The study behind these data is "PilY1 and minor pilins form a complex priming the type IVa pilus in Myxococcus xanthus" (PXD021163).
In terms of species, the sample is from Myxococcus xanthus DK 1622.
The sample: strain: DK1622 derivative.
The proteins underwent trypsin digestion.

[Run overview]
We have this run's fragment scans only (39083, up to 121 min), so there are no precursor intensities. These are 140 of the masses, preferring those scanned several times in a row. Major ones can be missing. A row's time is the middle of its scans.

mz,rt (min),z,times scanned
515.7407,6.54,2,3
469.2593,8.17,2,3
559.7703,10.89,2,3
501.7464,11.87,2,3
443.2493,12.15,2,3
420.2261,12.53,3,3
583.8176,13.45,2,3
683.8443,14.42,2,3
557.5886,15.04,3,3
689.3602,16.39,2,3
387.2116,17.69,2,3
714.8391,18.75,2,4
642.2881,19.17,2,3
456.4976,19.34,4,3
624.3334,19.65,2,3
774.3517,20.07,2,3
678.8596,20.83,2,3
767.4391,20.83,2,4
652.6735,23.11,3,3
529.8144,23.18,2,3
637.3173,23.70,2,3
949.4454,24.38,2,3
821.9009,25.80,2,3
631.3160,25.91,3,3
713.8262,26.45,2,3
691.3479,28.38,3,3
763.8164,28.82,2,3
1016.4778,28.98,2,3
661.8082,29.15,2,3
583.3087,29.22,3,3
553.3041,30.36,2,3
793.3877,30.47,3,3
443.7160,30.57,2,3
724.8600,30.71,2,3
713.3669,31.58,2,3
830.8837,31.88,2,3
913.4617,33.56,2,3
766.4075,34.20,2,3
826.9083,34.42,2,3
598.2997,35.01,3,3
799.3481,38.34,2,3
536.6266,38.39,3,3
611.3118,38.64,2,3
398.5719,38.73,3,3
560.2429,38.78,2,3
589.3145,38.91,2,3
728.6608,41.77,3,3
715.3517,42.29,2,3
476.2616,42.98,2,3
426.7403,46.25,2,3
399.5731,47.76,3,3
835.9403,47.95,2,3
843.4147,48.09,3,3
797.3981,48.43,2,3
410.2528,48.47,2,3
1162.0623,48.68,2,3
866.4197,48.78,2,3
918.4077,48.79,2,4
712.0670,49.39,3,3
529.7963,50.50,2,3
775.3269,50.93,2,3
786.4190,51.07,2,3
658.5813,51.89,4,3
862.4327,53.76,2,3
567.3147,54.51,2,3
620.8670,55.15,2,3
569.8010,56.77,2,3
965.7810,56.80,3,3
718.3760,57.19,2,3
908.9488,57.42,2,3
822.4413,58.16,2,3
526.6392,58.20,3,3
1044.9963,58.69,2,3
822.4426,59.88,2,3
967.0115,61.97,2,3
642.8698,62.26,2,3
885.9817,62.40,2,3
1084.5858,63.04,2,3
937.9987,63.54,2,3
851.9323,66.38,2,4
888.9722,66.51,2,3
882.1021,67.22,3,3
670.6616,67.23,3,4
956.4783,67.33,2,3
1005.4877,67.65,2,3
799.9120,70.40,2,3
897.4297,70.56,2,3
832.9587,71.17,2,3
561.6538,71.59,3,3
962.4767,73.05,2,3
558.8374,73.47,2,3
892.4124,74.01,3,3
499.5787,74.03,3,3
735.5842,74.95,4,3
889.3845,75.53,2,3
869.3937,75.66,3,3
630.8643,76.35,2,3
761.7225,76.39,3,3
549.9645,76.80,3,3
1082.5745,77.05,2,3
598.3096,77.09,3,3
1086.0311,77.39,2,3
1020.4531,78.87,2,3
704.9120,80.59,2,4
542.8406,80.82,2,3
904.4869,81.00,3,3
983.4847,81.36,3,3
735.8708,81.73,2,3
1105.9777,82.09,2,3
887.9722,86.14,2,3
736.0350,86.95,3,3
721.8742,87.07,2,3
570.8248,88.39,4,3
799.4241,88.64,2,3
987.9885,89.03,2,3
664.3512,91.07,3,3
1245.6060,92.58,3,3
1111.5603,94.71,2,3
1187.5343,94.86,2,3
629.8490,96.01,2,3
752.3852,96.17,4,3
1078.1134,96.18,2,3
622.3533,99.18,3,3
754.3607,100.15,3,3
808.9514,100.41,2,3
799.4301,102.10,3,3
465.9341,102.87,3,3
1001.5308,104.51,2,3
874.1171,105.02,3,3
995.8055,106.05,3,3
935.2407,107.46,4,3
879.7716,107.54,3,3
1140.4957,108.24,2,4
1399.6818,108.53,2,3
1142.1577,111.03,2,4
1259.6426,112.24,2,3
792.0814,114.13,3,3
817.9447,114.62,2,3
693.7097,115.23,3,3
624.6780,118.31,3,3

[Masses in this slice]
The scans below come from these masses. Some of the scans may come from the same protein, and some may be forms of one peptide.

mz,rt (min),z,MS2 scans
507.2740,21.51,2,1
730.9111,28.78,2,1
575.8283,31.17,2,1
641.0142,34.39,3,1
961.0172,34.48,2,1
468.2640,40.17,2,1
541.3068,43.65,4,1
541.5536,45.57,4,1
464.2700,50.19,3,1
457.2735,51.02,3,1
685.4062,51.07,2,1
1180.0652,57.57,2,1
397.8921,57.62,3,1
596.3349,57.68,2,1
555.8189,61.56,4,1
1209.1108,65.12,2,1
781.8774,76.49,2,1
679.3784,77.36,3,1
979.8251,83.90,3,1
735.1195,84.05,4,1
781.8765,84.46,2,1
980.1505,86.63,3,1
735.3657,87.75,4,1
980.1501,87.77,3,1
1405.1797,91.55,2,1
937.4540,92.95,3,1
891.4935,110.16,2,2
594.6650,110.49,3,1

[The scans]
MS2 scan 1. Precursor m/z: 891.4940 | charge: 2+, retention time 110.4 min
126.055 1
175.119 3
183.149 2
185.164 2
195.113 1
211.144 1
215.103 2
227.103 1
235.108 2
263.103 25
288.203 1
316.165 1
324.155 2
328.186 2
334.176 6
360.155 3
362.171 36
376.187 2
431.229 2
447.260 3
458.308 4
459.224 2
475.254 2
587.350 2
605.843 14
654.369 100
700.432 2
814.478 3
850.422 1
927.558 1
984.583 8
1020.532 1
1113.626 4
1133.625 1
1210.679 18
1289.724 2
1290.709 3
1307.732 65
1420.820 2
Peptide: FDVLPPEGLNLEAVLR
Reliability: 99%
Source protein: Large ribosomal subunit protein uL4 (rplD, Q1D774)
Peak annotations:
m/z 175.119: y1
m/z 183.149: int. LP-28
m/z 195.113: int. PP
m/z 211.144: int. LP
m/z 215.103: int. DV
m/z 227.103: int. PE
m/z 235.108: a2
m/z 263.103: b2
m/z 288.203: y2
m/z 324.155: int. PPE
m/z 328.186: int. DVL
m/z 334.176: a3
m/z 362.171: b3
m/z 447.260: a4
m/z 458.308: y4
m/z 475.254: b4
m/z 587.350: y5
m/z 605.843: y11(2+)
m/z 654.369: y12(2+)
m/z 700.432: y6
m/z 814.478: y7
m/z 927.558: y8
m/z 984.583: y9
m/z 1113.626: y10
m/z 1210.679: y11
m/z 1289.724: y12-18
m/z 1290.709: y12-17
m/z 1307.732: y12
m/z 1420.820: y13

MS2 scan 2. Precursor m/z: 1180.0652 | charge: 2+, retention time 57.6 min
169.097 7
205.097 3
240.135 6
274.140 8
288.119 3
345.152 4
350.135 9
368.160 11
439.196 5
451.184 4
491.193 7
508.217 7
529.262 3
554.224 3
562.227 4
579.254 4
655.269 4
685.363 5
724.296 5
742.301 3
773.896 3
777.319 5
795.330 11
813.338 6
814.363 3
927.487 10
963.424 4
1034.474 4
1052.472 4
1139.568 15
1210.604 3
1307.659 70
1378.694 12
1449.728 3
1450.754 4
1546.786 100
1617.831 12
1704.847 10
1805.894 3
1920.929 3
Peptide: GFYADTSAPAAPAPDLERPSAPAS
Reliability: 99%
Source protein: Acyltransferase domain protein (MXAN_6017, Q1CZM1)
Peak annotations:
m/z 169.097: int. AP
m/z 205.097: b2
m/z 240.135: int. APA
m/z 274.140: y3
m/z 288.119: int. ADT
m/z 350.135: int. YAD
m/z 368.160: b3
m/z 439.196: b4
m/z 451.184: int. YADT
m/z 529.262: y6
m/z 554.224: b5
m/z 655.269: b6
m/z 685.363: y7
m/z 724.296: b7-18
m/z 742.301: b7
m/z 773.896: y16(2+)
m/z 795.330: b8-18
m/z 813.338: b8
m/z 927.487: y9
m/z 963.424: b10-18
m/z 1052.472: b11
m/z 1139.568: y11
m/z 1210.604: y12
m/z 1307.659: y13
m/z 1378.694: y14
m/z 1449.728: y15
m/z 1546.786: y16
m/z 1617.831: y17
m/z 1704.847: y18
m/z 1805.894: y19
m/z 1920.929: y20

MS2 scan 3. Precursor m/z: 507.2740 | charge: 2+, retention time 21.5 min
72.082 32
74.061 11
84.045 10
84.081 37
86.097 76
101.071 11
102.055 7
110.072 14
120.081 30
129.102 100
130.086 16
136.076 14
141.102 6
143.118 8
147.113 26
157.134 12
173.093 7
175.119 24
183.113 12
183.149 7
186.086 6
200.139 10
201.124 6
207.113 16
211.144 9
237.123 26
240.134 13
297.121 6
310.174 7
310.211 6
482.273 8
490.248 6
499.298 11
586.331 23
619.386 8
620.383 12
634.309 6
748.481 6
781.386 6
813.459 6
Peptide: EAGGLSGAPVR
Reliability: 90%
Source protein: Dihydroorotate dehydrogenase (quinone) (pyrD, Q1D7Y6)
Peak annotations:
m/z 72.082: imm. V
m/z 84.045: imm. E-18
m/z 86.097: imm. L/I
m/z 102.055: a1
m/z 173.093: a2
m/z 175.119: y1
m/z 186.086: int. AGG
m/z 297.121: b4-18
m/z 482.273: y5-17
m/z 499.298: y5
m/z 586.331: y6
m/z 813.459: y9

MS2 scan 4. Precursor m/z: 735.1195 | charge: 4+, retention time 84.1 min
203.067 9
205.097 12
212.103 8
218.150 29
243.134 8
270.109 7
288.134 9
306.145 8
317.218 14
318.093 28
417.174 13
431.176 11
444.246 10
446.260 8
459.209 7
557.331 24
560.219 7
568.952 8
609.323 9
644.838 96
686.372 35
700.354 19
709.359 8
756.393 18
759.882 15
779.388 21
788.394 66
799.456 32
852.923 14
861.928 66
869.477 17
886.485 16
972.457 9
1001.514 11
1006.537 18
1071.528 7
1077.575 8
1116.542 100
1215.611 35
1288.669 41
Peptide: KVSEIELSDDVFGTEPNAHLFYEVAK
Reliability: 99%
Source protein: Large ribosomal subunit protein uL4 (rplD, Q1D774)
Peak annotations:
m/z 203.067: int. SD
m/z 205.097: int. FG
m/z 212.103: int. PN
m/z 218.150: y2
m/z 243.134: int. EI
m/z 288.134: int. FGT-18
m/z 306.145: int. FGT
m/z 317.218: y3
m/z 318.093: int. SDD
m/z 431.176: int. LSDD
m/z 444.246: b4
m/z 446.260: y4
m/z 459.209: int. SEIE
m/z 557.331: b5
m/z 609.323: y5
m/z 644.838: y11(2+)
m/z 686.372: b6
m/z 700.354: y12-18(2+)
m/z 709.359: y12(2+)
m/z 756.393: y6
m/z 759.882: y13(2+)
m/z 779.388: y14-18(2+)
m/z 788.394: y14(2+)
m/z 799.456: b7
m/z 852.923: y15-18(2+)
m/z 861.928: y15(2+)
m/z 869.477: y7
m/z 886.485: b8
m/z 1001.514: b9
m/z 1006.537: y8
m/z 1077.575: y9
m/z 1116.542: b10
m/z 1215.611: b11
m/z 1288.669: y11

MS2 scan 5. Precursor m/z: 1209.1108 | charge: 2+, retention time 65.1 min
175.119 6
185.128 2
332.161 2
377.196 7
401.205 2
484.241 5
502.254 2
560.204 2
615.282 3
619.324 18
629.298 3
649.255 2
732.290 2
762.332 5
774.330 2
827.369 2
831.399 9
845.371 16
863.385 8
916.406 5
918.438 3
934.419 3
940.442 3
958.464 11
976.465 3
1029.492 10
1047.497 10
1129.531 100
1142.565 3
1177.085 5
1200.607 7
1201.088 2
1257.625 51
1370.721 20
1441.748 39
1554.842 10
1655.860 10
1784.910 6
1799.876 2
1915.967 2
Peptide: LASETMETIAIKPNSPDIEAMR
Reliability: 99%
Source protein: Acyltransferase domain protein (MXAN_6017, Q1CZM1)
Peak annotations:
m/z 175.119: y1
m/z 185.128: b2
m/z 377.196: y3
m/z 401.205: b4
m/z 484.241: b5-18
m/z 502.254: b5
m/z 615.282: b6-18
m/z 619.324: y5
m/z 762.332: b7
m/z 831.399: y7
m/z 845.371: b8-18
m/z 863.385: b8
m/z 918.438: y8
m/z 958.464: b9-18
m/z 976.465: b9
m/z 1029.492: b10-18
m/z 1047.497: b10
m/z 1129.531: y10
m/z 1142.565: b11-18
m/z 1200.607: prec-17(2+)
m/z 1257.625: y11
m/z 1370.721: y12
m/z 1441.748: y13
m/z 1554.842: y14
m/z 1655.860: y15
m/z 1784.910: y16
m/z 1915.967: y17

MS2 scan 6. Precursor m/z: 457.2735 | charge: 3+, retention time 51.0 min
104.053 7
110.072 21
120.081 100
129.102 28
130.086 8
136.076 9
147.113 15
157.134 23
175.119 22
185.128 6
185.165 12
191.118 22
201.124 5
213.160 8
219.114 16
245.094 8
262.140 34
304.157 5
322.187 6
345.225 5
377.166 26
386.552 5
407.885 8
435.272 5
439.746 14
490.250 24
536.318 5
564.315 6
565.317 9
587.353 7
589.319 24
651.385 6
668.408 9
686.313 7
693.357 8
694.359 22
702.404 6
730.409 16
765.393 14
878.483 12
Peptide: LKLQNALVIDDK
Reliability: 99%
Source protein: Large ribosomal subunit protein uL4 (rplD, Q1D774)
Peak annotations:
m/z 129.102: y1-18
m/z 130.086: y1-17
m/z 147.113: y1
m/z 262.140: y2
m/z 377.166: y3
m/z 490.250: y4
m/z 589.319: y5
m/z 651.385: b6-17
m/z 668.408: b6
m/z 702.404: y6

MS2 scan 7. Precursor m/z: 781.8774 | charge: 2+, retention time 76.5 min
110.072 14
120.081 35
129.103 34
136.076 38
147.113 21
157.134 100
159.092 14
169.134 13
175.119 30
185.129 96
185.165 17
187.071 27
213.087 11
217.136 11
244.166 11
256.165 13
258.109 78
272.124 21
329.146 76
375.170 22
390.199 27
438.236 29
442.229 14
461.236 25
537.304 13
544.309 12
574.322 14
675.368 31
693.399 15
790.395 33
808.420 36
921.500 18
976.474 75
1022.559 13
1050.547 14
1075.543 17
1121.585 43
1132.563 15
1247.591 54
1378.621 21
Peptide: ALMDGVWDTLANEK
Reliability: 99%
Source protein: Acyltransferase domain protein (MXAN_6017, Q1CZM1) (or a close relative)
Peak annotations:
m/z 129.103: y1-18
m/z 147.113: y1
m/z 157.134: a2
m/z 159.092: imm. W
m/z 185.129: b2
m/z 272.124: int. DGV
m/z 390.199: y3
m/z 461.236: y4
m/z 574.322: y5
m/z 675.368: y6
m/z 790.395: y7
m/z 976.474: y8
m/z 1075.543: y9
m/z 1132.563: y10
m/z 1247.591: y11
m/z 1378.621: y12

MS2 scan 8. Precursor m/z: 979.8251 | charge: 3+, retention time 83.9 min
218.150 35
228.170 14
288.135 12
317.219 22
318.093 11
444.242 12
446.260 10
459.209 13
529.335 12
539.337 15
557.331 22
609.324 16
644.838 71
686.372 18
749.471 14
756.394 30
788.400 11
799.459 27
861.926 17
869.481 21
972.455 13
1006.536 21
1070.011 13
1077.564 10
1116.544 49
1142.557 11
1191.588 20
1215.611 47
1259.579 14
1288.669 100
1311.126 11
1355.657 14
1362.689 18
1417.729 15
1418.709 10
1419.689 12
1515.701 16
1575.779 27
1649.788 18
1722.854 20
Same neutral mass as scan 4, at another charge and at about the same time. The peaks in common include scan 4's y6, y7, y8, y9, y11, y11(2+), y14(2+) and y15(2+).
Peptide: KVSEIELSDDVFGTEPNAHLFYEVAK
Reliability: 99%
Source protein: Large ribosomal subunit protein uL4 (rplD, Q1D774)
Peak annotations:
m/z 218.150: y2
m/z 228.170: b2
m/z 317.219: y3
m/z 318.093: int. SDD
m/z 444.242: b4
m/z 446.260: y4
m/z 459.209: int. SEIE
m/z 529.335: a5
m/z 557.331: b5
m/z 609.324: y5
m/z 644.838: y11(2+)
m/z 686.372: b6
m/z 756.394: y6
m/z 788.400: y14(2+)
m/z 799.459: b7
m/z 861.926: y15(2+)
m/z 869.481: y7
m/z 1006.536: y8
m/z 1070.011: y19(2+)
m/z 1077.564: y9
m/z 1116.544: b10
m/z 1215.611: b11
m/z 1288.669: y11
m/z 1311.126: b23(2+)
m/z 1355.657: y24(2+)
m/z 1362.689: b12
m/z 1417.729: y12
m/z 1419.689: b13
m/z 1575.779: y14
m/z 1649.788: b15
m/z 1722.854: y15

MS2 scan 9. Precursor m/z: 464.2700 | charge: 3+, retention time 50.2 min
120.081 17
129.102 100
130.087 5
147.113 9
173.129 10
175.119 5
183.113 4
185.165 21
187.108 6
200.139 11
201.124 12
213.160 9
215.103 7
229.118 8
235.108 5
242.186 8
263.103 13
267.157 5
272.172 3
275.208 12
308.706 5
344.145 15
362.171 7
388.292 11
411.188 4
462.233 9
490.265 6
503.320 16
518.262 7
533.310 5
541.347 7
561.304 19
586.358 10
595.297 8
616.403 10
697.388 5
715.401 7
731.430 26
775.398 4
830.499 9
Peptide: AKFDVVDLDLKK
Reliability: 99%
Source protein: Large ribosomal subunit protein uL4 (rplD, Q1D774)
Peak annotations:
m/z 120.081: imm. F
m/z 129.102: y1-18
m/z 130.087: y1-17
m/z 147.113: y1
m/z 183.113: b2-17
m/z 200.139: b2
m/z 275.208: y2
m/z 308.706: y5(2+)
m/z 344.145: int. DLD
m/z 362.171: int. FDV
m/z 388.292: y3
m/z 462.233: b4
m/z 490.265: int. KFDV
m/z 503.320: y4
m/z 533.310: a5
m/z 561.304: b5
m/z 616.403: y5
m/z 731.430: y6
m/z 775.398: b7
m/z 830.499: y7

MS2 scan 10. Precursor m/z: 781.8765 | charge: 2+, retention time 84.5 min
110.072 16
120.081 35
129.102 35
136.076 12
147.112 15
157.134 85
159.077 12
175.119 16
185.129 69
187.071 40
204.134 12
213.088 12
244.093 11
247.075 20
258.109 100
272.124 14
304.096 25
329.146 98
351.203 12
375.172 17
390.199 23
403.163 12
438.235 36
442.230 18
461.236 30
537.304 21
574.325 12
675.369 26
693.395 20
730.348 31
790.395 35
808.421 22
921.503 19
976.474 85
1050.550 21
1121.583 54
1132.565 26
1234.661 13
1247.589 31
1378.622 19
The same precursor as scan 7, but 8 min later. The peaks in common include scan 7's y4, y5, y6, y7, y8, y10, y11 and y12.
Peptide: ALMDGVWDTLANEK
Reliability: 99%
Source protein: Acyltransferase domain protein (MXAN_6017, Q1CZM1) (or a close relative)
Peak annotations:
m/z 129.102: y1-18
m/z 147.112: y1
m/z 157.134: a2
m/z 185.129: b2
m/z 272.124: int. DGV
m/z 304.096: int. MDG
m/z 390.199: y3
m/z 403.163: int. WDT
m/z 461.236: y4
m/z 574.325: y5
m/z 675.369: y6
m/z 790.395: y7
m/z 976.474: y8
m/z 1132.565: y10
m/z 1247.589: y11
m/z 1378.622: y12
Probable co-eluting peptide: DAAAIAEIDGVVSFGK, charge 2, m/z 781.91; its peaks: b2 187.071, y2 204.134, b3 258.109, b4 329.146, y3 351.203, y4 438.235, b5 442.230, y5 537.304, y7 693.395, y8 808.421, y9 921.503, y10 1050.550, y11 1121.583, y12 1234.661

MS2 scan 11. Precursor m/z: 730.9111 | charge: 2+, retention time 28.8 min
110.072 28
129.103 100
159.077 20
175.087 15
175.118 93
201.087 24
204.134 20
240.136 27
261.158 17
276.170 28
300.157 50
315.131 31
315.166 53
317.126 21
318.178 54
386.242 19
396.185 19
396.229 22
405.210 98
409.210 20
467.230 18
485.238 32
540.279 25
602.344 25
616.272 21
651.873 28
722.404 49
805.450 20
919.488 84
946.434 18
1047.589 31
Peptide: GTVGVKNTSLVSGGGK
Reliability: 99%
Source protein: Large ribosomal subunit protein uL4 (rplD, Q1D774)
Peak annotations:
m/z 129.103: y1-18
m/z 159.077: b2
m/z 204.134: y2
m/z 240.136: b3-18
m/z 261.158: y3
m/z 315.166: b4
m/z 318.178: y4
m/z 396.229: b5-18
m/z 405.210: y5
m/z 602.344: y13(2+)
m/z 651.873: y14(2+)
m/z 722.404: prec-17(2+)
m/z 805.450: y9
m/z 919.488: y10
m/z 1047.589: y11

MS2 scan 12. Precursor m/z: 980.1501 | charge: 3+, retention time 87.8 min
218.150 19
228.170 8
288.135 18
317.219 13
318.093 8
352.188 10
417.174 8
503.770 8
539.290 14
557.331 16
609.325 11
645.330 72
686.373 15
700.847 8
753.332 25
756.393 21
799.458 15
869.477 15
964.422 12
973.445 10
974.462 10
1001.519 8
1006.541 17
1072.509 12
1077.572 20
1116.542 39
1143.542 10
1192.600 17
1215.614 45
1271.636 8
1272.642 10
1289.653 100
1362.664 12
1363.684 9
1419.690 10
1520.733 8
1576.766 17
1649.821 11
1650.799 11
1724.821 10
Compared with scan 8, this peptide measures about 0.97 Da heavier. The peaks in common include scan 8's b13, y2, y3, y5, y6, y7, y8 and y9. Moved by the same mass, divided by the ion's charge: scan 8's y11 to 1289.653, y11(2+) to 645.330, y14 to 1576.766.
Peptide: KVSEIELSDDVFGTEPN(+0.98)AHLFYEVAK
Reliability: 99%
Source protein: Large ribosomal subunit protein uL4 (rplD, Q1D774)
Peak annotations:
m/z 218.150: y2
m/z 228.170: b2
m/z 317.219: y3
m/z 318.093: int. SDD
m/z 503.770: y8(2+)
m/z 539.290: y9(2+)
m/z 557.331: b5
m/z 609.325: y5
m/z 645.330: y11(2+)
m/z 686.373: b6
m/z 700.847: y12-18(2+)
m/z 756.393: y6
m/z 799.458: b7
m/z 869.477: y7
m/z 1001.519: b9
m/z 1006.541: y8
m/z 1077.572: y9
m/z 1116.542: b10
m/z 1192.600: y10
m/z 1215.614: b11
m/z 1271.636: y11-18
m/z 1272.642: y11-18 iso1
m/z 1289.653: y11
m/z 1419.690: b13
m/z 1576.766: y14

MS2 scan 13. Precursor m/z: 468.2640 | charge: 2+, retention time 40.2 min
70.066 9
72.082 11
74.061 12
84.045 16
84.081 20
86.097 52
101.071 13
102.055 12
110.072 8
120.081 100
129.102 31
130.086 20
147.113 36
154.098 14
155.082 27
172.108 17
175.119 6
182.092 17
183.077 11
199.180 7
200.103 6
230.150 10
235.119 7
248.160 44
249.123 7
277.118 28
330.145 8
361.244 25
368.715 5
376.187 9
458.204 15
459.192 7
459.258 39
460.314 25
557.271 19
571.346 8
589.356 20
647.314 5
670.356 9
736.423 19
Peptide: QAFEVLTK
Reliability: 99%
Source protein: Large ribosomal subunit protein uL4 (rplD, Q1D774)
Peak annotations:
m/z 72.082: imm. V
m/z 74.061: imm. T
m/z 84.045: imm. E-18
m/z 84.081: imm. K-17
m/z 86.097: imm. L/I
m/z 101.071: a1
m/z 102.055: imm. E
m/z 120.081: imm. F
m/z 129.102: y1-18
m/z 130.086: y1-17
m/z 147.113: y1
m/z 172.108: a2
m/z 182.092: b2-18
m/z 183.077: b2-17
m/z 200.103: b2
m/z 230.150: y2-18
m/z 248.160: y2
m/z 249.123: int. FE-28
m/z 277.118: int. FE
m/z 330.145: b3-17
m/z 361.244: y3
m/z 368.715: y6(2+)
m/z 376.187: int. FEV
m/z 458.204: b4-18
m/z 459.258: prec-18(2+)
m/z 460.314: y4
m/z 557.271: b5-18
m/z 571.346: y5-18
m/z 589.356: y5
m/z 670.356: b6-18
m/z 736.423: y6

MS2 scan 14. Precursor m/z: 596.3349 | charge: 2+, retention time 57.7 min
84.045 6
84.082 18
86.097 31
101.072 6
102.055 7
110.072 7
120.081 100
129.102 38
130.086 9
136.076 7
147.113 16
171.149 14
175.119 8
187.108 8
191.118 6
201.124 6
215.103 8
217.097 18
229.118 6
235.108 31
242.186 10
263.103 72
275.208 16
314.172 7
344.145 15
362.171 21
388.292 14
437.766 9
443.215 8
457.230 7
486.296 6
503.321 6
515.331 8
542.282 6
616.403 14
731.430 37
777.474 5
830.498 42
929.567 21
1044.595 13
Compared with scan 9, the neutral mass is about 199.13 Da lighter. Recurring here: that scan's y1, y2, y3, y4, y5, y6 and y7. Moved by the same mass: that scan's b4 to 263.103 (b2 here), b5 to 362.171 (b3 here).
Peptide: FDVVDLDLKK
Reliability: 99%
Source protein: Large ribosomal subunit protein uL4 (rplD, Q1D774)
Peak annotations:
m/z 84.082: imm. K-17
m/z 86.097: imm. L/I
m/z 120.081: imm. F
m/z 129.102: y1-18
m/z 130.086: y1-17
m/z 147.113: y1
m/z 187.108: int. DV-28
m/z 201.124: int. DL-28
m/z 215.103: int. DV
m/z 229.118: int. DL
m/z 235.108: a2
m/z 242.186: int. LK
m/z 263.103: b2
m/z 275.208: y2
m/z 314.172: int. DVV
m/z 344.145: int. DLD
m/z 362.171: b3
m/z 388.292: y3
m/z 443.215: int. VDLD
m/z 457.230: int. DLDL
m/z 486.296: y4-17
m/z 503.321: y4
m/z 616.403: y5
m/z 731.430: y6
m/z 830.498: y7
m/z 929.567: y8
m/z 1044.595: y9

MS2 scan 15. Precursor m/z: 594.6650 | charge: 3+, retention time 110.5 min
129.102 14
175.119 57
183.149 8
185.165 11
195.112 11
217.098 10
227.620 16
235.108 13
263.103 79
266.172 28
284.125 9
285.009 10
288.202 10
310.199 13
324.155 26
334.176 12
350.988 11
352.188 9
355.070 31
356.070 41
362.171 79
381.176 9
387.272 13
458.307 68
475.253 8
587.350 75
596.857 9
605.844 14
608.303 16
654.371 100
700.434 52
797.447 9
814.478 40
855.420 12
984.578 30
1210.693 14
Same neutral mass as scan 1, at another charge and at about the same time. Recurring here: that scan's y4, y5, y6, y7, y9, y11, y11(2+) and y12(2+).
Peptide: FDVLPPEGLNLEAVLR
Reliability: 99%
Source protein: Large ribosomal subunit protein uL4 (rplD, Q1D774)
Peak annotations:
m/z 175.119: y1
m/z 195.112: int. PP
m/z 235.108: a2
m/z 263.103: b2
m/z 284.125: int. PEG
m/z 288.202: y2
m/z 324.155: int. PPE
m/z 334.176: a3
m/z 362.171: b3
m/z 381.176: int. PPEG
m/z 387.272: y3
m/z 458.307: y4
m/z 475.253: b4
m/z 587.350: y5
m/z 605.844: y11(2+)
m/z 608.303: int. PPEGLN
m/z 654.371: y12(2+)
m/z 700.434: y6
m/z 797.447: y7-17
m/z 814.478: y7
m/z 855.420: b8
m/z 984.578: y9
m/z 1210.693: y11

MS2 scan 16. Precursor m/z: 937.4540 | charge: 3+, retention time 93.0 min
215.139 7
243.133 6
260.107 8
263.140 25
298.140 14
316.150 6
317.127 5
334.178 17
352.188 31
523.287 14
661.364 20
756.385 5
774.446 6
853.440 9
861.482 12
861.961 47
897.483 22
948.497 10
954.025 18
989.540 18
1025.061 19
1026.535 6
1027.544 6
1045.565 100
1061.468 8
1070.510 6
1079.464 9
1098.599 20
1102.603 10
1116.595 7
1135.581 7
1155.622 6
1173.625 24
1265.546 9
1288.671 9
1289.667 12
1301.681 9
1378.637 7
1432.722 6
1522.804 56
Peptide: VSEIELSDDVFGTEPN(+0.98)AHLFYEVAK
Reliability: 25%
Alternative assignments: VSEIELSDDVFGTEPNAHLFYEVAK isolated at M+1 (prob. 10%); TGQGGFEATTEWLMQGAPSSLGTTQVR (prob. 10%); AGQSGFEATTEWLMQGAPSSLGTTQVR (prob. 5%); anything else (prob. 50%)
Source protein: Large ribosomal subunit protein uL4 (rplD, Q1D774), if the peptide is right
Peak annotations for the first candidate:
m/z 298.140: b3-18
m/z 316.150: b3
m/z 756.385: y6
m/z 1070.510: y19(2+)
m/z 1289.667: y11

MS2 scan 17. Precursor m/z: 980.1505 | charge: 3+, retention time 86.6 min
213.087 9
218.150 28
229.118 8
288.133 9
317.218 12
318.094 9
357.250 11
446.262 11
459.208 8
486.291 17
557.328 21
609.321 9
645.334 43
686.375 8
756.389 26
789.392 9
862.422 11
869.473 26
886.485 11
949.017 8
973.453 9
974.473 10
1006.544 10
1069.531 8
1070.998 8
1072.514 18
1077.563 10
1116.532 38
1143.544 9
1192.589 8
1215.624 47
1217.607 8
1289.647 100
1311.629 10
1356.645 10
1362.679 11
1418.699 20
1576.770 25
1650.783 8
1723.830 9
The same precursor as scan 12. Shared peaks include scan 12's y6, y7, y8, y9, y10, y11, y11(2+) and y14.
Peptide: KVSEIELSDDVFGTEPN(+0.98)AHLFYEVAK
Reliability: 98%
Source protein: Large ribosomal subunit protein uL4 (rplD, Q1D774)
Peak annotations:
m/z 213.087: int. PN(+0.98)
m/z 218.150: y2
m/z 229.118: int. EV
m/z 317.218: y3
m/z 318.094: int. SDD
m/z 446.262: y4
m/z 459.208: int. SEIE
m/z 557.328: b5
m/z 609.321: y5
m/z 645.334: y11(2+)
m/z 686.375: b6
m/z 756.389: y6
m/z 862.422: y15(2+)
m/z 869.473: y7
m/z 886.485: b8
m/z 974.473: prec-17(3+)
m/z 1006.544: y8
m/z 1077.563: y9
m/z 1116.532: b10
m/z 1192.589: y10
m/z 1215.624: b11
m/z 1289.647: y11
m/z 1311.629: b23(2+)
m/z 1362.679: b12
m/z 1418.699: y12
m/z 1576.770: y14
m/z 1723.830: y15

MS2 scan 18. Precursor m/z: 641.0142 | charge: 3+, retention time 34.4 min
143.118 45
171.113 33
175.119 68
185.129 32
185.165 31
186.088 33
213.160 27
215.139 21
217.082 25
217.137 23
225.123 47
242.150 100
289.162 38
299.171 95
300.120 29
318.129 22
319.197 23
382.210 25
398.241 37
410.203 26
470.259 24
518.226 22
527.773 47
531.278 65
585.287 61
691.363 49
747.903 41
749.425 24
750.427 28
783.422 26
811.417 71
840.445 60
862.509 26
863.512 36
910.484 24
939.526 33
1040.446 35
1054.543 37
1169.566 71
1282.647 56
Peptide: LQNALVIDDKGNTNLHR
Reliability: 99%
Source protein: Large ribosomal subunit protein uL4 (rplD, Q1D774)
Peak annotations:
m/z 175.119: y1
m/z 185.129: int. AL
m/z 185.165: int. LV-28
m/z 186.088: int. NA
m/z 213.160: int. LV
m/z 225.123: b2-17
m/z 242.150: b2
m/z 299.171: int. NAL
m/z 398.241: int. NALV
m/z 410.203: b4-17
m/z 470.259: y8(2+)
m/z 527.773: y9(2+)
m/z 585.287: y10(2+)
m/z 691.363: y12(2+)
m/z 747.903: y13(2+)
m/z 783.422: y14(2+)
m/z 811.417: y7
m/z 840.445: y15(2+)
m/z 1054.543: y9
m/z 1169.566: y10
m/z 1282.647: y11

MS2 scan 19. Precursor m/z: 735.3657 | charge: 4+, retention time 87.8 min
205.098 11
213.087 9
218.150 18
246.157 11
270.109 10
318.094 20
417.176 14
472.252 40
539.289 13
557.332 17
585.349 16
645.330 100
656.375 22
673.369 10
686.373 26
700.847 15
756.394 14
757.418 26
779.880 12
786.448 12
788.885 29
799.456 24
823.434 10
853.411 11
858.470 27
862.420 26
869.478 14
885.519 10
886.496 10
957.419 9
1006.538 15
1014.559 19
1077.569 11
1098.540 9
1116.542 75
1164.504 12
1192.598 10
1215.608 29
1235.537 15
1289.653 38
The same neutral mass as scan 17, at another charge. The peaks in common include scan 17's y6, y7, y8, y9, y10, y11, y11(2+) and y15(2+).
Peptide: KVSEIELSDDVFGTEPN(+0.98)AHLFYEVAK
Reliability: 99%
Source protein: Large ribosomal subunit protein uL4 (rplD, Q1D774)
Peak annotations:
m/z 205.098: int. FG
m/z 213.087: int. PN(+0.98)
m/z 218.150: y2
m/z 318.094: int. SDD
m/z 539.289: y9(2+)
m/z 557.332: b5
m/z 645.330: y11(2+)
m/z 686.373: b6
m/z 700.847: y12-18(2+)
m/z 756.394: y6
m/z 779.880: y14-18(2+)
m/z 788.885: y14(2+)
m/z 799.456: b7
m/z 853.411: y15-18(2+)
m/z 862.420: y15(2+)
m/z 869.478: y7
m/z 886.496: b8
m/z 1006.538: y8
m/z 1077.569: y9
m/z 1098.540: b10-18
m/z 1116.542: b10
m/z 1192.598: y10
m/z 1215.608: b11
m/z 1289.653: y11

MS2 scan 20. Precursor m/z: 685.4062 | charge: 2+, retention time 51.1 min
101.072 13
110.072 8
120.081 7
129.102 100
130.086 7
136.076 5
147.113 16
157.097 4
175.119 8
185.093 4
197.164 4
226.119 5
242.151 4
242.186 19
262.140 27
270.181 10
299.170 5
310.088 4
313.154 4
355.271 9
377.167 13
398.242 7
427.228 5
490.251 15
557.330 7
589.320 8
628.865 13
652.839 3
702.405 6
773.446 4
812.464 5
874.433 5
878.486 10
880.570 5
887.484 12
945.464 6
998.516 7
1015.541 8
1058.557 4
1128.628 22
The same neutral mass as scan 6, in a different charge state and at about the same time. Shared peaks include that scan's y1, y2, y3, y4, y5 and y6.
Peptide: LKLQNALVIDDK
Reliability: 99%
Source protein: Large ribosomal subunit protein uL4 (rplD, Q1D774)
Peak annotations:
m/z 101.072: imm. Q
m/z 129.102: y1-18
m/z 130.086: y1-17
m/z 147.113: y1
m/z 242.151: int. LQ
m/z 242.186: b2
m/z 262.140: y2
m/z 299.170: int. NAL
m/z 355.271: b3
m/z 377.167: y3
m/z 398.242: int. NALV
m/z 427.228: int. LQNA
m/z 490.251: y4
m/z 589.320: y5
m/z 628.865: y11(2+)
m/z 702.405: y6
m/z 773.446: y7
m/z 880.570: b8
m/z 887.484: y8
m/z 998.516: y9-17
m/z 1015.541: y9
m/z 1128.628: y10
Probable co-eluting peptide: SPQLAGEMPAELK, charge 2, m/z 685.85; its peaks: b2 185.093, b3 313.154, y5 557.330, y8 874.433, y10 1058.557

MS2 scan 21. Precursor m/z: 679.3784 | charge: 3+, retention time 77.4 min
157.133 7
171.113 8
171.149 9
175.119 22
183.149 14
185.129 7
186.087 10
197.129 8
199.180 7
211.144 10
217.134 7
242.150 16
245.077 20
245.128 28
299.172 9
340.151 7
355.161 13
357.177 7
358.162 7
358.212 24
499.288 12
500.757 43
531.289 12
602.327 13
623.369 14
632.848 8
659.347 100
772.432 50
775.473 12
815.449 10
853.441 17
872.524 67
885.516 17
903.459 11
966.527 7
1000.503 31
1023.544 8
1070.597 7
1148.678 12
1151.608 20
Peptide: KLQEPEQLGQLLGAVQER
Reliability: 99%
Source protein: Dihydroorotate dehydrogenase (quinone) (pyrD, Q1D7Y6)
Peak annotations:
m/z 171.113: int. LG
m/z 175.119: y1
m/z 186.087: int. GQ
m/z 242.150: int. LQ
m/z 299.172: int. QLG
m/z 355.161: int. QEP
m/z 357.177: int. VQE
m/z 499.288: b4
m/z 531.289: y4
m/z 602.327: y5
m/z 632.848: b11(2+)
m/z 659.347: y6
m/z 772.432: y7
m/z 853.441: b7
m/z 885.516: y8
m/z 966.527: b8
m/z 1023.544: b9
m/z 1070.597: y10
m/z 1151.608: b10

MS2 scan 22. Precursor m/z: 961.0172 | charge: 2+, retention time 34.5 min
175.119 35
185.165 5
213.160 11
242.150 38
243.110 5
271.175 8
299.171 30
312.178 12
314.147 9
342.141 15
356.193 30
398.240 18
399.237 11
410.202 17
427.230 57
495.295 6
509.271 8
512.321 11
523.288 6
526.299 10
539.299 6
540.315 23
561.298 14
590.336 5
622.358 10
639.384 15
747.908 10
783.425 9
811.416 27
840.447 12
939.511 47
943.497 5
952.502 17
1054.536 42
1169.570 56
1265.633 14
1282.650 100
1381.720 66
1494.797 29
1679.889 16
The same neutral mass as scan 18, at another charge and at about the same time. The peaks in common include that scan's y1, y7, y9, y10, y11, y13(2+), y14(2+) and y15(2+).
Peptide: LQNALVIDDKGNTNLHR
Reliability: 99%
Source protein: Large ribosomal subunit protein uL4 (rplD, Q1D774)
Peak annotations:
m/z 175.119: y1
m/z 185.165: int. LV-28
m/z 213.160: int. LV
m/z 242.150: b2
m/z 243.110: int. QN
m/z 299.171: int. NAL
m/z 312.178: y2
m/z 314.147: int. QNA
m/z 356.193: b3
m/z 398.240: int. NALV
m/z 399.237: a4
m/z 410.202: b4-17
m/z 427.230: b4
m/z 512.321: a5
m/z 523.288: b5-17
m/z 540.315: b5
m/z 622.358: b6-17
m/z 639.384: b6
m/z 747.908: y13(2+)
m/z 783.425: y14(2+)
m/z 811.416: y7
m/z 840.447: y15(2+)
m/z 939.511: y8
m/z 952.502: prec-17(2+)
m/z 1054.536: y9
m/z 1169.570: y10
m/z 1265.633: y11-17
m/z 1282.650: y11
m/z 1381.720: y12
m/z 1494.797: y13
m/z 1679.889: y15

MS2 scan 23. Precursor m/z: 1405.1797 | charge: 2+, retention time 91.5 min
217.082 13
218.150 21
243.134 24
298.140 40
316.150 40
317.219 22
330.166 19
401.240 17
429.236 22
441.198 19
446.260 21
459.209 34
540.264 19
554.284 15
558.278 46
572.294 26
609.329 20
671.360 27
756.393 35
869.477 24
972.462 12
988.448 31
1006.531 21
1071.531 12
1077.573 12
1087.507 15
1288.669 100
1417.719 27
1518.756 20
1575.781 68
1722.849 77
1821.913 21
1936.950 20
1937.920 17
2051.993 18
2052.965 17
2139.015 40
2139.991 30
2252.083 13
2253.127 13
Relative to scan 4, the neutral mass is about 128.10 Da lighter. Recurring here: scan 4's y3, y4, y5, y6, y7, y8, y9 and y11. Moved by the same mass: that scan's b4 to 316.150 (b3 here), b5 to 429.236 (b4 here), b6 to 558.278 (b5 here), b7 to 671.360 (b6 here), b10 to 988.448 (b9 here).
Peptide: VSEIELSDDVFGTEPNAHLFYEVAK
Reliability: 99%
Source protein: Large ribosomal subunit protein uL4 (rplD, Q1D774)
Peak annotations:
m/z 217.082: int. SE
m/z 218.150: y2
m/z 243.134: int. EI
m/z 298.140: b3-18
m/z 316.150: b3
m/z 317.219: y3
m/z 330.166: int. SEI
m/z 401.240: a4
m/z 429.236: b4
m/z 446.260: y4
m/z 459.209: int. SEIE
m/z 540.264: b5-18
m/z 558.278: b5
m/z 609.329: y5
m/z 671.360: b6
m/z 756.393: y6
m/z 869.477: y7
m/z 988.448: b9
m/z 1006.531: y8
m/z 1077.573: y9
m/z 1087.507: b10
m/z 1288.669: y11
m/z 1417.719: y12
m/z 1518.756: y13
m/z 1575.781: y14
m/z 1722.849: y15
m/z 1821.913: y16
m/z 1936.950: y17
m/z 2051.993: y18
m/z 2139.015: y19
m/z 2252.083: y20

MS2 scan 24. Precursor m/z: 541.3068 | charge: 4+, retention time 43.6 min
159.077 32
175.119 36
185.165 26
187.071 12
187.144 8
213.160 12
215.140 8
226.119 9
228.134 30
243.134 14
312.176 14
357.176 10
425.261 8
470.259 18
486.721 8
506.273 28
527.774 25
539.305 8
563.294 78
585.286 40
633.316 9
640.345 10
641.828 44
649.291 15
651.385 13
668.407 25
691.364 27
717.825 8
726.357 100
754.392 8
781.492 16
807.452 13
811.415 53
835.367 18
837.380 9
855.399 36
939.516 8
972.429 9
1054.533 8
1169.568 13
Against scan 18, the neutral mass is about 241.18 Da heavier. The peaks in common include scan 18's y1, y7, y8(2+), y9, y9(2+), y10, y10(2+) and y12(2+).
Peptide: LKLQNALVIDDKGNTNLHR
Reliability: 99%
Source protein: Large ribosomal subunit protein uL4 (rplD, Q1D774)
Peak annotations:
m/z 175.119: y1
m/z 185.165: int. LV-28
m/z 213.160: int. LV
m/z 312.176: y2
m/z 425.261: y3
m/z 470.259: y8(2+)
m/z 527.774: y9(2+)
m/z 539.305: y4
m/z 585.286: y10(2+)
m/z 633.316: y11-17(2+)
m/z 640.345: y5
m/z 641.828: y11(2+)
m/z 651.385: b6-17
m/z 668.407: b6
m/z 691.364: y12(2+)
m/z 754.392: y6
m/z 781.492: b7
m/z 811.415: y7
m/z 939.516: y8
m/z 1054.533: y9
m/z 1169.568: y10
Probable co-eluting peptide: GGLEYGPSFR, charge 2, m/z 541.77; its peaks: b3 228.134, b4 357.176, y4 506.273, y5 563.294, y6 726.357, y7 855.399

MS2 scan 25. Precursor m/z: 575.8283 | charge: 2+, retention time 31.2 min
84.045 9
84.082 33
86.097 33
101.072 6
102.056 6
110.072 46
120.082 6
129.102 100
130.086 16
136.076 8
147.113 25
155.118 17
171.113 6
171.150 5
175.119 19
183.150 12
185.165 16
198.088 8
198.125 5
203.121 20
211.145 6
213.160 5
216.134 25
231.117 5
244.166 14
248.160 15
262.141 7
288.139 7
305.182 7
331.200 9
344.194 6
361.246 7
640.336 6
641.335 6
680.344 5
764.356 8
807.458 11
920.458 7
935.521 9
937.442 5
Against scan 13, this peptide measures about 215.13 Da heavier. Shared peaks include scan 13's y1, y2 and y3.
Peptide: SKQAFEVLTK
Reliability: 99%
Source protein: Large ribosomal subunit protein uL4 (rplD, Q1D774)
Peak annotations:
m/z 84.045: imm. E-18
m/z 84.082: imm. K-17
m/z 86.097: imm. L/I
m/z 101.072: imm. Q
m/z 102.056: imm. E
m/z 120.082: imm. F
m/z 129.102: y1-18
m/z 130.086: y1-17
m/z 147.113: y1
m/z 198.125: b2-18
m/z 216.134: b2
m/z 248.160: y2
m/z 344.194: b3
m/z 361.246: y3
m/z 807.458: y7
m/z 935.521: y8

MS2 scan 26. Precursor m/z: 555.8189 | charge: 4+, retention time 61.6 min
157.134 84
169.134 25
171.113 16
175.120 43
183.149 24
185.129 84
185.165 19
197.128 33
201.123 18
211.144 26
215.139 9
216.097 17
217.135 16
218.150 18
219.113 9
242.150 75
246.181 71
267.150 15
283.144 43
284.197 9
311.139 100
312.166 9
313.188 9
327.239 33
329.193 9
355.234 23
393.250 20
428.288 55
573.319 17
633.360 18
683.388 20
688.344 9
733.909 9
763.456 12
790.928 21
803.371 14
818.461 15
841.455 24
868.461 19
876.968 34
Peptide: LAGLIATNTTVARPFEHPLAK
Reliability: 99%
Source protein: Dihydroorotate dehydrogenase (quinone) (pyrD, Q1D7Y6)
Peak annotations:
m/z 157.134: a2
m/z 171.113: int. GL
m/z 183.149: int. PL-28
m/z 185.129: b2
m/z 201.123: y2-17
m/z 211.144: int. PL
m/z 216.097: int. TN
m/z 218.150: y2
m/z 242.150: b3
m/z 284.197: int. GLI
m/z 327.239: a4
m/z 355.234: b4
m/z 428.288: y4
m/z 633.360: b13-17(2+)
m/z 683.388: y12(2+)
m/z 733.909: y13(2+)
m/z 790.928: y14(2+)
m/z 841.455: y7
m/z 868.461: y16-17(2+)
m/z 876.968: y16(2+)

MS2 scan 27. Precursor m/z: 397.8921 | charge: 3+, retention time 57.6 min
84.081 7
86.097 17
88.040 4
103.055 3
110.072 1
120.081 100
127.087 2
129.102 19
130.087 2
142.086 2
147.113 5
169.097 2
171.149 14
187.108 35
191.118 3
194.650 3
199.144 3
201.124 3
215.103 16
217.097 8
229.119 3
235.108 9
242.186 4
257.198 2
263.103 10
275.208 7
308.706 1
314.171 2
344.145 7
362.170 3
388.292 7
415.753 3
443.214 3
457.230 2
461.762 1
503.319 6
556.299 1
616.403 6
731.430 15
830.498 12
Same neutral mass as scan 14, in a different charge state and at about the same time. The peaks in common include scan 14's b3, y1, y2, y3, y4, y5, y6 and y7.
Peptide: FDVVDLDLKK
Reliability: 99%
Source protein: Large ribosomal subunit protein uL4 (rplD, Q1D774)
Peak annotations:
m/z 84.081: imm. K-17
m/z 86.097: imm. L/I
m/z 88.040: imm. D
m/z 120.081: imm. F
m/z 129.102: y1-18
m/z 130.087: y1-17
m/z 147.113: y1
m/z 171.149: int. VV-28
m/z 187.108: int. DV-28
m/z 194.650: y3(2+)
m/z 199.144: int. VV
m/z 201.124: int. DL-28
m/z 215.103: int. DV
m/z 229.119: int. DL
m/z 235.108: a2
m/z 242.186: int. LK
m/z 257.198: y2-18
m/z 263.103: b2
m/z 275.208: y2
m/z 308.706: y5(2+)
m/z 314.171: int. DVV
m/z 344.145: int. DLD
m/z 362.170: b3
m/z 388.292: y3
m/z 415.753: y7(2+)
m/z 443.214: int. VDLD
m/z 457.230: int. DLDL
m/z 503.319: y4
m/z 616.403: y5
m/z 731.430: y6
m/z 830.498: y7

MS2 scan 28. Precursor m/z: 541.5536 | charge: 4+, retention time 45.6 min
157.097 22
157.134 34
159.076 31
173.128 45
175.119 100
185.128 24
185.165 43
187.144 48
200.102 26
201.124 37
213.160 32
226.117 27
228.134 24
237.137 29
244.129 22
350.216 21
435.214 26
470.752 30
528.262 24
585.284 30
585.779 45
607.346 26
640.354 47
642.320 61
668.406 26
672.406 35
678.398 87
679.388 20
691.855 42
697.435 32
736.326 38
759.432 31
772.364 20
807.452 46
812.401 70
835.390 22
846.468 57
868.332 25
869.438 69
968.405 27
Compared with scan 24, this peptide measures about 0.99 Da heavier. The peaks in common include scan 24's b6, y1 and y5. Shifted by that mass, divided by the ion's charge: that scan's y7 to 812.401, y8(2+) to 470.752, y9(2+) to 528.262, y10(2+) to 585.779, y11(2+) to 642.320.
Peptide: LKLQNALVIDDKGN(+0.98)TNLHR
Reliability: 95%
Source protein: Large ribosomal subunit protein uL4 (rplD, Q1D774)
Peak annotations:
m/z 175.119: y1
m/z 470.752: y8(2+)
m/z 528.262: y9(2+)
m/z 585.779: y10(2+)
m/z 640.354: y5
m/z 642.320: y11(2+)
m/z 668.406: b6
m/z 691.855: y12(2+)
m/z 812.401: y7

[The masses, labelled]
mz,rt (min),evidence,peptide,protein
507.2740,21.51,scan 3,EAGGLSGAPVR,pyrD
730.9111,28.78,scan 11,GTVGVKNTSLVSGGGK,rplD
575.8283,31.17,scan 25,SKQAFEVLTK,rplD
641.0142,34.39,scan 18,LQNALVIDDKGNTNLHR,rplD
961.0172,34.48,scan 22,LQNALVIDDKGNTNLHR,rplD
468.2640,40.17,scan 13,QAFEVLTK,rplD
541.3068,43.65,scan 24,LKLQNALVIDDKGNTNLHR,rplD
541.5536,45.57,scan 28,LKLQNALVIDDKGN(+0.98)TNLHR,rplD
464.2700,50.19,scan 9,AKFDVVDLDLKK,rplD
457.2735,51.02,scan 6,LKLQNALVIDDK,rplD
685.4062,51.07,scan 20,LKLQNALVIDDK,rplD
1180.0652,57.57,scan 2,GFYADTSAPAAPAPDLERPSAPAS,Acyltransferase domain protein (Q1CZM1)
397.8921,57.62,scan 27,FDVVDLDLKK,rplD
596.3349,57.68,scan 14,FDVVDLDLKK,rplD
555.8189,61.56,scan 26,LAGLIATNTTVARPFEHPLAK,pyrD
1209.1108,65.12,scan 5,LASETMETIAIKPNSPDIEAMR,Acyltransferase domain protein (Q1CZM1)
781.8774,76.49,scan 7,ALMDGVWDTLANEK,Acyltransferase domain protein (Q1CZM1) (or a close relative)
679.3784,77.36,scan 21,KLQEPEQLGQLLGAVQER,pyrD
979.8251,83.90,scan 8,KVSEIELSDDVFGTEPNAHLFYEVAK,rplD
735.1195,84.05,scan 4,KVSEIELSDDVFGTEPNAHLFYEVAK,rplD
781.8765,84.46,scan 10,ALMDGVWDTLANEK,Acyltransferase domain protein (Q1CZM1) (or a close relative)
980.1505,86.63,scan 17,KVSEIELSDDVFGTEPN(+0.98)AHLFYEVAK,rplD
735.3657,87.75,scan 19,KVSEIELSDDVFGTEPN(+0.98)AHLFYEVAK,rplD
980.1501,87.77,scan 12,KVSEIELSDDVFGTEPN(+0.98)AHLFYEVAK,rplD
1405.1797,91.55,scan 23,VSEIELSDDVFGTEPNAHLFYEVAK,rplD
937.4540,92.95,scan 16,VSEIELSDDVFGTEPN(+0.98)AHLFYEVAK (only a guess),"rplD, if the peptide is right"
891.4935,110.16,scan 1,FDVLPPEGLNLEAVLR,rplD
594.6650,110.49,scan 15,FDVLPPEGLNLEAVLR,rplD

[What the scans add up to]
- Scans 1, 4, 6, 8, 9, 11, 12, 13, 14, 15, 17, 18, 19, 20, 22, 23, 24, 25, 27 and 28: 11 peptides of Large ribosomal subunit protein uL4 (rplD, Q1D774). These scans cover residues 2-38, 47-62, 136-145, 147-165 and 173-188 of its 207 residues. Scan 16 may belong here too.
- Scans 2, 5, 7 and 10: 3 peptides of Acyltransferase domain protein (MXAN_6017, Q1CZM1). These scans cover residues 23-36, 88-109 and 227-250 of its 250 residues. 1 of the peptides could also come from a close relative.
- Scans 3, 21 and 26: 3 peptides of Dihydroorotate dehydrogenase (quinone) (pyrD, Q1D7Y6). These scans cover residues 189-206 and 241-272 of its 363 residues.